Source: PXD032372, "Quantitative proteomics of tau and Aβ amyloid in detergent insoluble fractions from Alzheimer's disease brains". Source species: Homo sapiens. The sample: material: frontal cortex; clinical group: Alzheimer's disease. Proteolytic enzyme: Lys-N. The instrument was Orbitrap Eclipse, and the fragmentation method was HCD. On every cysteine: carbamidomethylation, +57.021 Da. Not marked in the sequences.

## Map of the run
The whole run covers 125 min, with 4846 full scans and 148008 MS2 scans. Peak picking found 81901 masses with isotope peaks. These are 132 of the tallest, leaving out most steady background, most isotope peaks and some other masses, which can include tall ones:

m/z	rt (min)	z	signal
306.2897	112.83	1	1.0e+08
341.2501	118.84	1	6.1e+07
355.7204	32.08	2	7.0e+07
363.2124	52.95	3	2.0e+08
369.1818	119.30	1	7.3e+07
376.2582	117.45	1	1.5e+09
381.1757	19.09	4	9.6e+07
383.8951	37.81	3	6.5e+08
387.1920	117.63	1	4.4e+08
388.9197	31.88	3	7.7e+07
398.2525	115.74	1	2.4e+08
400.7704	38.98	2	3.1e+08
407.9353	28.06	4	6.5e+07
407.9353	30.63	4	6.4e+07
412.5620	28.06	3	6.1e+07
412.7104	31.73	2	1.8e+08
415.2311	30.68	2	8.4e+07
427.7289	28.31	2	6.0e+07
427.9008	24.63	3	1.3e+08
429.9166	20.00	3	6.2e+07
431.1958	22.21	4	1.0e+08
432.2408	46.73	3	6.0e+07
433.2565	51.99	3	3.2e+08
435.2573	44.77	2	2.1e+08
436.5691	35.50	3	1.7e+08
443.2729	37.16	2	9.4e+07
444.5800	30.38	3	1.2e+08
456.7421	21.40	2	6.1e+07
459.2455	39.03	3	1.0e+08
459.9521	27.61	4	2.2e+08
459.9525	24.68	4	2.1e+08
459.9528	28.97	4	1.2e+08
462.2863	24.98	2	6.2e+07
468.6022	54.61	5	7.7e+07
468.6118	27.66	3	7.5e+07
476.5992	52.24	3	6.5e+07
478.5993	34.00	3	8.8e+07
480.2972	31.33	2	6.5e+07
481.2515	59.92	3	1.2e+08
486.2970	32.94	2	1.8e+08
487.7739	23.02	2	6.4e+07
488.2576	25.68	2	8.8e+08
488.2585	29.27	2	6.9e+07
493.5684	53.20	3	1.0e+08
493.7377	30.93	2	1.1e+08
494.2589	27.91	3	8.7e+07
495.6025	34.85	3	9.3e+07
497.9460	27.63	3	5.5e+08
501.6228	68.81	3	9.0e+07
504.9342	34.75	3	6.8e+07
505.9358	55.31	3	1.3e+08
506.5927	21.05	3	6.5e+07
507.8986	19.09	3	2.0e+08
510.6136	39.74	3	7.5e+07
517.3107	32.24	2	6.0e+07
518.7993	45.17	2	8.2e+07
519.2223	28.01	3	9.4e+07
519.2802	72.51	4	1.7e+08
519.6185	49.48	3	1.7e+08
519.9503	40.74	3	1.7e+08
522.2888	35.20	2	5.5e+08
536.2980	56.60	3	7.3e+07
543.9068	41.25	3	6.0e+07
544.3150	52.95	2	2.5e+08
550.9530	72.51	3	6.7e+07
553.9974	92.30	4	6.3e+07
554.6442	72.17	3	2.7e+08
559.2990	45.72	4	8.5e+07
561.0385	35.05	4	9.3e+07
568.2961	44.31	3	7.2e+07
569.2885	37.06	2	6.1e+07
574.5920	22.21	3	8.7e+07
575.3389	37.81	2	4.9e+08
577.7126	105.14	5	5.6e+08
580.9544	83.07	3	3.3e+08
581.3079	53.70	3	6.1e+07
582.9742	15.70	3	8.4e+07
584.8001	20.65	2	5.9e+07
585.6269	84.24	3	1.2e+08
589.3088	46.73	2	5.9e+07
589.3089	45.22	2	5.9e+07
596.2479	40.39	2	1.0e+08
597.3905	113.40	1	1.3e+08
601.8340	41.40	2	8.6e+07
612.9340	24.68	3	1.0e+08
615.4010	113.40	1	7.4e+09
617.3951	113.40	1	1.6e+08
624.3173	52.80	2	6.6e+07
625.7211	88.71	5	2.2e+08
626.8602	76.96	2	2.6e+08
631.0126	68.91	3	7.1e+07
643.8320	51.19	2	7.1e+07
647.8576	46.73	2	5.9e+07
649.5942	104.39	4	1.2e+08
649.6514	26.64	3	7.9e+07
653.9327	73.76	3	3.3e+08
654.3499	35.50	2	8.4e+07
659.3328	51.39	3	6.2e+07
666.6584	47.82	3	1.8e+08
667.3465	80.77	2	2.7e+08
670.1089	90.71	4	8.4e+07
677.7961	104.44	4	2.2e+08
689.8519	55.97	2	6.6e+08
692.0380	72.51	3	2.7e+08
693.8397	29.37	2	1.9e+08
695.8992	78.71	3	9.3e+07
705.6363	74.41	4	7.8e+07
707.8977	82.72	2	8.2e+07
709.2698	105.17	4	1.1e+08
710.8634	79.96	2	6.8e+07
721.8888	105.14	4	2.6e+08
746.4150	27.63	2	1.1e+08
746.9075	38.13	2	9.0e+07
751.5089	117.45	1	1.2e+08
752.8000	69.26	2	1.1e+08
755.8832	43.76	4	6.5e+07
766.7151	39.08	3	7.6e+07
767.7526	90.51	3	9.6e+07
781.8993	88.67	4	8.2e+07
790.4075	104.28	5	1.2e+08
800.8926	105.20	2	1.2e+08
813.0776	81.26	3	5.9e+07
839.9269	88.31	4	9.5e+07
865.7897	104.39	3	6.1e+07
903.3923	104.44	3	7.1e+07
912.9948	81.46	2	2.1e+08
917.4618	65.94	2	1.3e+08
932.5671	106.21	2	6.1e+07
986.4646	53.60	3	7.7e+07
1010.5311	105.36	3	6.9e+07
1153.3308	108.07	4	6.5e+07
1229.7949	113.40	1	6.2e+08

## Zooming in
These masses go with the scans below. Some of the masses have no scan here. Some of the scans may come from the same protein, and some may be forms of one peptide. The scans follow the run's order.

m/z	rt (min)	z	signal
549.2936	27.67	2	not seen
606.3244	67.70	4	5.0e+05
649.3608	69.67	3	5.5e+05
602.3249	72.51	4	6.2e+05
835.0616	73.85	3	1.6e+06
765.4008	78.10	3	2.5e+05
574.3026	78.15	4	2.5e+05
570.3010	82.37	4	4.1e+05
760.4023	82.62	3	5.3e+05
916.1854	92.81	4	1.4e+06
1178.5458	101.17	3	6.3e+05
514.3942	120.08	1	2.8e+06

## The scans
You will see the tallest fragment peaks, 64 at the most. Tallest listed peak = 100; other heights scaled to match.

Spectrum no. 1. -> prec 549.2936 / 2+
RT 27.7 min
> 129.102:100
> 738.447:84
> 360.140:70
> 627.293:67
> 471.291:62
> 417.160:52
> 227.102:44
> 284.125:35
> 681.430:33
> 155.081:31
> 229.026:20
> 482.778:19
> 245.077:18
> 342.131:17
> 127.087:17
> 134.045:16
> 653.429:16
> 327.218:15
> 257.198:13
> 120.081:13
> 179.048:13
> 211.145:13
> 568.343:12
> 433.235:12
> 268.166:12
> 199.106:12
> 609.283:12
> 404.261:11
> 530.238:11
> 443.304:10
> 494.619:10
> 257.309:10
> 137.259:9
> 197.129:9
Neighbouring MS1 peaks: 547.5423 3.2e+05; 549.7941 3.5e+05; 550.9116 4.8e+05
Best hit: KKDVPLGPED [confident]
Source protein: Neurofascin (NFASC, O94856)
Peak annotations: 127.09 = int(GP-CO) | 134.05 = y1 | 155.08 = int(GP) | 197.13 = int(VP) | 199.11 = int(PE-CO) | 211.15 = int(PL) | 227.10 = int(PE) | 245.08 = y2-H2O | 257.20 = b2 | 268.17 = int(PLG) | 284.13 = int(GPE) | 342.13 = y3-H2O | 360.14 = y3 | 417.16 = y4 | 471.29 = b4 | 482.78 = b9^2 | 530.24 = y5 | 568.34 = b5 | 609.28 = y6-H2O | 627.29 = y6 | 653.43 = a6 | 681.43 = b6 | 738.45 = b7

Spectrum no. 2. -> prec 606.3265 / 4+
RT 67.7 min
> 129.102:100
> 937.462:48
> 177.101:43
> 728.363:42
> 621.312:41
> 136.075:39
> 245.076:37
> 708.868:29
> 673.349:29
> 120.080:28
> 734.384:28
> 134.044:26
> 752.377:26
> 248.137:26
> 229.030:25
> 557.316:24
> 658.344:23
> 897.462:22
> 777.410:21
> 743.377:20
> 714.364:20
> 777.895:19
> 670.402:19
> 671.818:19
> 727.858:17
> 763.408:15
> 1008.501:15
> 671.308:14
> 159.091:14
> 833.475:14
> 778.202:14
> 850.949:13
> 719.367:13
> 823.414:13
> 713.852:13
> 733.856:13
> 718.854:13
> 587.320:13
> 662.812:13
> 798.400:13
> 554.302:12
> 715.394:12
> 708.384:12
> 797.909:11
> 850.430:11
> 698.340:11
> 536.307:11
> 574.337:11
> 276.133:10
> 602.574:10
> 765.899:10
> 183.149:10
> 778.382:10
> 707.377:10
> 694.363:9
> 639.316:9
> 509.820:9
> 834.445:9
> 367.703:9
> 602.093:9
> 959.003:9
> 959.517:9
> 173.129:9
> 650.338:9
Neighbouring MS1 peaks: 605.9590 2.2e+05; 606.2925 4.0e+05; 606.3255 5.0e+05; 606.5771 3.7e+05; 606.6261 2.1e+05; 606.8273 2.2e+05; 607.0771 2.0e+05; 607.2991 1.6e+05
Best hit: KLTVSWLKDDEPLYIGNRM(+15.99)K [fairly confident]
Source protein: Neurofascin (NFASC, O94856)
Peak annotations: 129.10 = y1-H2O | 136.08 = imm. Y | 159.09 = imm. W | 367.70 = y6^2 | 536.31 = b9^2 | 554.30 = y9^2 | 557.32 = y5-CH4SO | 621.31 = y5 | 658.34 = b11^2 | 670.40 = y6-CH4SO | 733.86 = y12^2 | 734.38 = y6 | 763.41 = b13^2 | 765.90 = y13-CH4SO^2 | 797.91 = y13^2 | 897.46 = y7

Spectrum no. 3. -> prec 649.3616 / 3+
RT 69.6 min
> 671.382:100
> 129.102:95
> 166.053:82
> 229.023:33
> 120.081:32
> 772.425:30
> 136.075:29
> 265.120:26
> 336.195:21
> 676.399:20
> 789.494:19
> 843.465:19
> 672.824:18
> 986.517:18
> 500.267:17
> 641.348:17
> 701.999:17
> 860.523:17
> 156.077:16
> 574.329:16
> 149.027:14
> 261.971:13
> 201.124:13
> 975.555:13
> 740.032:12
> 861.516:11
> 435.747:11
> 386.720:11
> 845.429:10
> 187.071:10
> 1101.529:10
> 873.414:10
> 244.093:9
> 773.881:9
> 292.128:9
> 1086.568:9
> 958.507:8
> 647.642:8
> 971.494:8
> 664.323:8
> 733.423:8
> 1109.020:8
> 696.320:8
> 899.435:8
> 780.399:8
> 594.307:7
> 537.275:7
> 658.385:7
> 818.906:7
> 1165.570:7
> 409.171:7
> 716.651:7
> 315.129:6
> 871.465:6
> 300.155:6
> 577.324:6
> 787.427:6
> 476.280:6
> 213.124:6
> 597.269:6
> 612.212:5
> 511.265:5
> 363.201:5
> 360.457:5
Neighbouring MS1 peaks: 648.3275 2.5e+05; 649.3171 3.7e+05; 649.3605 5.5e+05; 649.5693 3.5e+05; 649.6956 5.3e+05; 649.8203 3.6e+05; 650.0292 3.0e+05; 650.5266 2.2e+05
Best hit: KAYLTVLADQATPTNRLA [confident]
Source protein: Neurofascin (NFASC, O94856)
Peak annotations: 136.08 = imm. Y | 300.16 = int(LAD) | 315.13 = int(ADQ) | 336.20 = y6^2 | 363.20 = b3 | 386.72 = y7^2 | 476.28 = b4 | 574.33 = y5 | 577.32 = b5 | 658.39 = b6-H2O | 671.38 = y6 | 676.40 = b6 | 772.43 = y7 | 789.49 = b7 | 843.47 = y8 | 860.52 = b8 | 958.51 = b9-NH3 | 975.56 = b9 | 1086.57 = y10

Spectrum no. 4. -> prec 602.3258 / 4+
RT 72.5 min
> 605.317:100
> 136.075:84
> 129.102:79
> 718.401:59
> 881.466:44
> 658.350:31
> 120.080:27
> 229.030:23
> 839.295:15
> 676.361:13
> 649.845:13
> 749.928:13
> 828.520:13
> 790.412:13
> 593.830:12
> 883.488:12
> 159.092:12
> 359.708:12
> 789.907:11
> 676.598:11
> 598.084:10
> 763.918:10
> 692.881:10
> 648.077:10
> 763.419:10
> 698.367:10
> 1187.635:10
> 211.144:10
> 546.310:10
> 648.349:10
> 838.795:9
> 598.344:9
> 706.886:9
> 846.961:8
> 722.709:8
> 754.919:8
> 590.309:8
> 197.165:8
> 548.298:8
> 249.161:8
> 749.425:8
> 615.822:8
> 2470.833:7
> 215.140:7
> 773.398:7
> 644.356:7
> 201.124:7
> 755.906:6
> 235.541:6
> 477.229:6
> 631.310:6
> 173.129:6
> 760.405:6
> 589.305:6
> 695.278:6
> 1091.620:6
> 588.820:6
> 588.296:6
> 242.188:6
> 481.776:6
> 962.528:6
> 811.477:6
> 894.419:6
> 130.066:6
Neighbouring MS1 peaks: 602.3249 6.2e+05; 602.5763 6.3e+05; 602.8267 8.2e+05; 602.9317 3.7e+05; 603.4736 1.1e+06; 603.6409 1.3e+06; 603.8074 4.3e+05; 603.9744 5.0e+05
Compared with scan 2, the neutral mass is about 16.00 Da lighter. Shared peaks include scan 2's b11^2 and b13^2. Shifted by that mass, divided by the ion's charge: that scan's y5 to 605.32, y6^2 to 359.71, y7 to 881.47, y9^2 to 546.31, y13^2 to 789.91.
Best hit: KLTVSWLKDDEPLYIGNRMK [fairly confident]
Source protein: Neurofascin (NFASC, O94856)
Peak annotations: 129.10 = y1-H2O | 136.08 = imm. Y | 159.09 = imm. W | 173.13 = int(TV-CO) | 201.12 = int(TV) | 211.14 = int(PL) | 215.14 = int(LT) | 242.19 = b2 | 359.71 = y6^2 | 546.31 = y9^2 | 548.30 = y4 | 588.30 = y5-NH3 | 593.83 = b10^2 | 605.32 = y5 | 649.85 = b11-NH3^2 | 658.35 = b11^2 | 698.37 = b12-NH3^2 | 706.89 = b12^2 | 718.40 = y6 | 763.42 = b13^2 | 763.92 = b13^2+i | 789.91 = y13^2 | 790.41 = y13^2+i | 811.48 = b7-NH3 | 881.47 = y7 | 1091.62 = y9

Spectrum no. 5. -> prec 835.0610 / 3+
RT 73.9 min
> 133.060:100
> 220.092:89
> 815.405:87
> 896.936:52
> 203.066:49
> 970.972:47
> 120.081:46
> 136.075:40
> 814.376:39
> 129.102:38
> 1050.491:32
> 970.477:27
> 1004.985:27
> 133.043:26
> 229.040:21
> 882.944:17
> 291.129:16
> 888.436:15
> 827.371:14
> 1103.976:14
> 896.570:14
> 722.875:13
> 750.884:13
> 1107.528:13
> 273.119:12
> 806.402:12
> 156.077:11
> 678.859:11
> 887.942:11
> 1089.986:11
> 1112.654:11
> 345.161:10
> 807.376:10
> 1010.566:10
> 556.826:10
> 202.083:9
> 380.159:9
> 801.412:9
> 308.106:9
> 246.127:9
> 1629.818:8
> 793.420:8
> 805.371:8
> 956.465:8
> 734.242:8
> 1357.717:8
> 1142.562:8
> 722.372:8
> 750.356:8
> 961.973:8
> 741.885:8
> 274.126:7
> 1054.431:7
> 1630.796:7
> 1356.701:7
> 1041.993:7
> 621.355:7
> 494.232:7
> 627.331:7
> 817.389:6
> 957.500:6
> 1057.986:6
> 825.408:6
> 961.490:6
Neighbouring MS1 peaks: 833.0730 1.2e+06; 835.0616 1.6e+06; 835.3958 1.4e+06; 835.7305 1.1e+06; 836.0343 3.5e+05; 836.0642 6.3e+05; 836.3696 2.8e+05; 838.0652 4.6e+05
Best hit: KALRITNVSEEDSGEYFCLASN [confident]
Source protein: Neurofascin (NFASC, O94856)
Peak annotations: 120.08 = imm. F | 133.04 = imm. C(cam) | 133.06 = y1 | 136.08 = imm. Y | 202.08 = y2-H2O | 203.07 = y2-NH3 | 220.09 = y2 | 273.12 = y3-H2O | 291.13 = y3 | 308.11 = int(FC) | 345.16 = int(CLA) | 556.83 = b10^2 | 621.36 = b11^2 | 678.86 = b12^2 | 722.37 = b13^2 | 722.88 = b13^2+i | 741.89 = b14-H2O^2 | 750.88 = b14^2 | 806.40 = b15-H2O^2 | 815.41 = b15^2 | 887.94 = b16-H2O^2 | 888.44 = b16-NH3^2 | 896.57 = b8 | 896.94 = b16^2 | 961.97 = b17-NH3^2 | 970.48 = b17^2 | 970.97 = b17^2+i | 1041.99 = b18-NH3^2 | 1050.49 = b18^2 | 1112.65 = b10 | 1142.56 = b20^2 | 1356.70 = b12 | 1629.82 = b15

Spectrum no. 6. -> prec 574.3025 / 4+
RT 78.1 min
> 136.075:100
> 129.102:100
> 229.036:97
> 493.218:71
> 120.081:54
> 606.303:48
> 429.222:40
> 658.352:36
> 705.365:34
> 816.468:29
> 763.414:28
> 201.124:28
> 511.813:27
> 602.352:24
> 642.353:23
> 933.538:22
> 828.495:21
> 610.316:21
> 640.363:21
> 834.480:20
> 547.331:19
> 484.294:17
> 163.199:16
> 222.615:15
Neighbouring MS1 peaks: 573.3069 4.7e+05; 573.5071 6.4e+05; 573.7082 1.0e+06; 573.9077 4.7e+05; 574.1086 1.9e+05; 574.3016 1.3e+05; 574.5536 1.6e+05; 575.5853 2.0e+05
Against scan 2, the neutral mass is about 128.10 Da lighter. Recurring here: that scan's b11^2 and b13^2. Shifted by that mass: scan 2's y5 to 493.22 (y4 here), y6 to 606.30 (y5 here).
Best hit: KLTVSWLKDDEPLYIGNRM(+15.99) [fairly confident]
Source protein: Neurofascin (NFASC, O94856)
Peak annotations: 136.08 = imm. Y | 429.22 = y4-CH4SO | 493.22 = y4 | 606.30 = y5 | 658.35 = b11^2 | 705.37 = y6-CH4SO | 763.41 = b13^2 | 828.50 = b7

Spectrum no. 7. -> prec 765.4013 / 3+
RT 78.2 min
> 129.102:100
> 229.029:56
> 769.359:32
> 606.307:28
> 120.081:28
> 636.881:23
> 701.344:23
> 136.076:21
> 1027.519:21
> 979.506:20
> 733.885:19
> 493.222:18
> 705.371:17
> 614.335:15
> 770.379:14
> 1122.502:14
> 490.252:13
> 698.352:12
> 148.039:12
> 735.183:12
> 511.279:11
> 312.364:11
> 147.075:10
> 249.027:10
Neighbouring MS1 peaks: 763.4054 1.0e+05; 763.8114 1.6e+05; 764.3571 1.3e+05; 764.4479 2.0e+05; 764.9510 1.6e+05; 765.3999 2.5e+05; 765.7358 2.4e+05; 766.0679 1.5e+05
Compared with scan 2, this peptide measures about 128.09 Da lighter. Shifted by that mass, divided by the ion's charge: scan 2's y5 to 493.22 (y4 here), y7 to 769.36 (y6 here), y9^2 to 490.25 (y8^2 here).
Best hit: KLTVSWLKDDEPLYIGNRM(+15.99) [tentative]
Source protein: Neurofascin (NFASC, O94856), if the peptide is right
Peak annotations: 136.08 = imm. Y | 490.25 = y8^2 | 493.22 = y4 | 606.31 = y5 | 698.35 = b12-NH3^2 | 705.37 = y6-CH4SO | 769.36 = y6 | 979.51 = y8

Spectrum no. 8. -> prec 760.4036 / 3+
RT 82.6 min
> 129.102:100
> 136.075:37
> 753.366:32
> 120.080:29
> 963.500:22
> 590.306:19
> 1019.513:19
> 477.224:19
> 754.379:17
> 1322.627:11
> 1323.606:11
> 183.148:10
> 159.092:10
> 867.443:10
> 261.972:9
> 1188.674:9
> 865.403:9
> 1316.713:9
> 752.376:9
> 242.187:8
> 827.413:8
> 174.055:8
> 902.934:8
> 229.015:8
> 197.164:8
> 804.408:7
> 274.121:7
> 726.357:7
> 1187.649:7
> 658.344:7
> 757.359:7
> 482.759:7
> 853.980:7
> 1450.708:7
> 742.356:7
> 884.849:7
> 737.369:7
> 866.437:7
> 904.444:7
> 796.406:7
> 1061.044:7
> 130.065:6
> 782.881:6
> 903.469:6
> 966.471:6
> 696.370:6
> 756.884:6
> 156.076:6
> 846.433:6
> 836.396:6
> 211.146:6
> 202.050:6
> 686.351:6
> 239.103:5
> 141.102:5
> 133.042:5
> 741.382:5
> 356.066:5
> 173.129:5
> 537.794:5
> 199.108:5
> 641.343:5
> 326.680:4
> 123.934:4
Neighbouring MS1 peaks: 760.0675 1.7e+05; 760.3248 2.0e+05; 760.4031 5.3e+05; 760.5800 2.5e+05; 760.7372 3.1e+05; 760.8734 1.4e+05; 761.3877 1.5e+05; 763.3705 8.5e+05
Best hit: KLTVSWLKDDEPLYIGNRM as its M+1 isotope [fairly confident]
Source protein: Neurofascin (NFASC, O94856)
Peak annotations: 136.08 = imm. Y | 159.09 = imm. W | 242.19 = b2 | 477.22 = y4 | 590.31 = y5 | 658.34 = b11^2 | 753.37 = y6 | 754.38 = parent-NH3^3 | 866.44 = y14-H2O^2 | 963.50 = y8 | 1322.63 = y11 | 1450.71 = y12

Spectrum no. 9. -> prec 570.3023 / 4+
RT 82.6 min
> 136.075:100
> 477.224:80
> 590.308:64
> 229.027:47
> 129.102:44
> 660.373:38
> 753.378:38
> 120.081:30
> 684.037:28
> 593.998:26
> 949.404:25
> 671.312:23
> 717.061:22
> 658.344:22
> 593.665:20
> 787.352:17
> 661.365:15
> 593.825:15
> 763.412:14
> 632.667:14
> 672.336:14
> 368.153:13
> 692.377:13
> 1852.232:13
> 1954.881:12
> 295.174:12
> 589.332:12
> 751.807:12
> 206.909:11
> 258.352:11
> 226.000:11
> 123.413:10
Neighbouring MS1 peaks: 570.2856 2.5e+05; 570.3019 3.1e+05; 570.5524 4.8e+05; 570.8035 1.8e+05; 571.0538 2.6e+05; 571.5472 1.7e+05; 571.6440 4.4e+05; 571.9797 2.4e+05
Against scan 6, this peptide measures about 16.00 Da lighter. Shared peaks include that scan's b11^2 and b13^2. Moved by the same mass: that scan's y4 to 477.22, y5 to 590.31.
Best hit: KLTVSWLKDDEPLYIGNRM [fairly confident]
Source protein: Neurofascin (NFASC, O94856)
Peak annotations: 136.08 = imm. Y | 477.22 = y4 | 590.31 = y5 | 593.83 = b10^2 | 658.34 = b11^2 | 753.38 = y6 | 763.41 = b13^2

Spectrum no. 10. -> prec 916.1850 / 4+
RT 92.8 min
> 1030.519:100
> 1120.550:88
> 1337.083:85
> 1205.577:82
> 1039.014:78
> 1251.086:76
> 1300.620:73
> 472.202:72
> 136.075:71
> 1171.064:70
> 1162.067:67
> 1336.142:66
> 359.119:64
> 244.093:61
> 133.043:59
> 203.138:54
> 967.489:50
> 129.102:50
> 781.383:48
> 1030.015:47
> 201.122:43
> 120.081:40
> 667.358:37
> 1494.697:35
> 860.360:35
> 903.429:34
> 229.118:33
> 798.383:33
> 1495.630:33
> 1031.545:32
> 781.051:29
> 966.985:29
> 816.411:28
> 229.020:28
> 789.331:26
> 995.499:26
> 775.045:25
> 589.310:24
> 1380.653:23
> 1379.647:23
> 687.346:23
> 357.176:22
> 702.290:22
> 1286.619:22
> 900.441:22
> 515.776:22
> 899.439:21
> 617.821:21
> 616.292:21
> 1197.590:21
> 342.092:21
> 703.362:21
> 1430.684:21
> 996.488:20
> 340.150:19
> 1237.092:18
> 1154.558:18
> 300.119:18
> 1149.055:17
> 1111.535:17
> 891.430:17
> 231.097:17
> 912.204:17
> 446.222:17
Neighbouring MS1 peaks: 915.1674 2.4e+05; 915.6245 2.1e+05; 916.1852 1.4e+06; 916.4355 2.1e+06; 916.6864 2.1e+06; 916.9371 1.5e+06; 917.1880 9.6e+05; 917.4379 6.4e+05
Best hit: KKEDDSLTIFGVAERDQGSYTCVASTELDQDLA [confident]
Source protein: Neurofascin (NFASC, O94856)
Peak annotations: 120.08 = imm. F | 129.10 = b2^2 | 133.04 = imm. C(cam) | 136.08 = imm. Y | 201.12 = int(SL) | 203.14 = y2 | 229.12 = int(LD) | 231.10 = int(TE) | 244.09 = int(DQ) | 357.18 = int(LDQ) | 359.12 = int(DQD) | 446.22 = y4 | 472.20 = int(LDQD) | 515.78 = b9^2 | 589.31 = b10^2 | 616.29 = b5 | 617.82 = b11^2 | 667.36 = b12^2 | 781.05 = b21^3 | 781.38 = b21^3+i | 816.41 = b7 | 899.44 = b8-H2O | 900.44 = b8-NH3 | 966.99 = b17^2 | 967.49 = b17^2+i | 995.50 = b18^2 | 1030.02 = b19-H2O^2 | 1030.52 = b19-H2O^2+i | 1039.01 = b19^2 | 1111.54 = b20-H2O^2 | 1120.55 = b20^2 | 1162.07 = b21-H2O^2 | 1171.06 = b21^2 | 1251.09 = b22^2 | 1300.62 = b23^2 | 1336.14 = b24^2 | 1379.65 = b25^2 | 1494.70 = b27^2

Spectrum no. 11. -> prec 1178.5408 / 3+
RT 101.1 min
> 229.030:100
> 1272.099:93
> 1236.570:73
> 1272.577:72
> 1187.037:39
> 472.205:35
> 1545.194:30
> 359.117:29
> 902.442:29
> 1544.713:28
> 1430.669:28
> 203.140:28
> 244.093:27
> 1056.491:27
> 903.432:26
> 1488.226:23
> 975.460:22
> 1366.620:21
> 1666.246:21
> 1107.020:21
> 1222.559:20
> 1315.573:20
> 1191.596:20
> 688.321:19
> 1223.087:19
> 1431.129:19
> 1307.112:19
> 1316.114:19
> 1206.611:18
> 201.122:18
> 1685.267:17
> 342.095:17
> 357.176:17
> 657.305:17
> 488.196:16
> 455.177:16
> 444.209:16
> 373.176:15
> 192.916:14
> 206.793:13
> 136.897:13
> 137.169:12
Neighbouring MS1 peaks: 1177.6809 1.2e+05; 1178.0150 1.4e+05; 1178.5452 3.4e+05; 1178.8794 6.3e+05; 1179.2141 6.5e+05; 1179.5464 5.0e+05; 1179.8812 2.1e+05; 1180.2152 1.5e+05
Against scan 10, the neutral mass is about 128.11 Da lighter. Shared peaks include scan 10's y2. Moved by the same mass, divided by the ion's charge: that scan's b20^2 to 1056.49 (b19^2 here), b21^2 to 1107.02 (b20^2 here), b22^2 to 1187.04 (b21^2 here), b23^2 to 1236.57 (b22^2 here), b24^2 to 1272.10 (b23^2 here).
Best hit: KEDDSLTIFGVAERDQGSYTCVASTELDQDLA [fairly confident]
Source protein: Neurofascin (NFASC, O94856)
Peak annotations: 201.12 = int(SL) | 203.14 = y2 | 244.09 = int(DQ) | 357.18 = int(LDQ) | 359.12 = int(DQD) | 373.18 = b3 | 472.21 = int(LDQD) | 488.20 = b4 | 657.31 = y6-NH3 | 688.32 = b6 | 902.44 = b8 | 1056.49 = b19^2 | 1107.02 = b20^2 | 1187.04 = b21^2 | 1236.57 = b22^2 | 1272.10 = b23^2 | 1307.11 = b24-NH3^2 | 1430.67 = b26^2 | 1544.71 = b28^2 | 1666.25 = b30^2

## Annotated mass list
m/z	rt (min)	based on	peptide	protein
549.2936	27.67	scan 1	KKDVPLGPED	NFASC
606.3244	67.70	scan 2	KLTVSWLKDDEPLYIGNRM(+15.99)K	NFASC
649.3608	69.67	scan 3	KAYLTVLADQATPTNRLA	NFASC
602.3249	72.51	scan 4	KLTVSWLKDDEPLYIGNRMK	NFASC
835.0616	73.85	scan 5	KALRITNVSEEDSGEYFCLASN	NFASC
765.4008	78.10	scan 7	KLTVSWLKDDEPLYIGNRM(+15.99) (uncertain)	NFASC, if the peptide is right
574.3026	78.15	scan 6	KLTVSWLKDDEPLYIGNRM(+15.99)	NFASC
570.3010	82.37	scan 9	KLTVSWLKDDEPLYIGNRM	NFASC
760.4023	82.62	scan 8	KLTVSWLKDDEPLYIGNRM as its M+1 isotope	NFASC
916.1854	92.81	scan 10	KKEDDSLTIFGVAERDQGSYTCVASTELDQDLA	NFASC
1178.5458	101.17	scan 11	KEDDSLTIFGVAERDQGSYTCVASTELDQDLA	NFASC
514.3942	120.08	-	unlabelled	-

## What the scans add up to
- Scans 1, 2, 3, 4, 5, 6, 8, 9, 10 and 11: 7 peptides of Neurofascin (NFASC, O94856). These scans cover residues 299-320, 552-621 and 1251-1260 of its 1347 residues. Scan 7 may belong here too.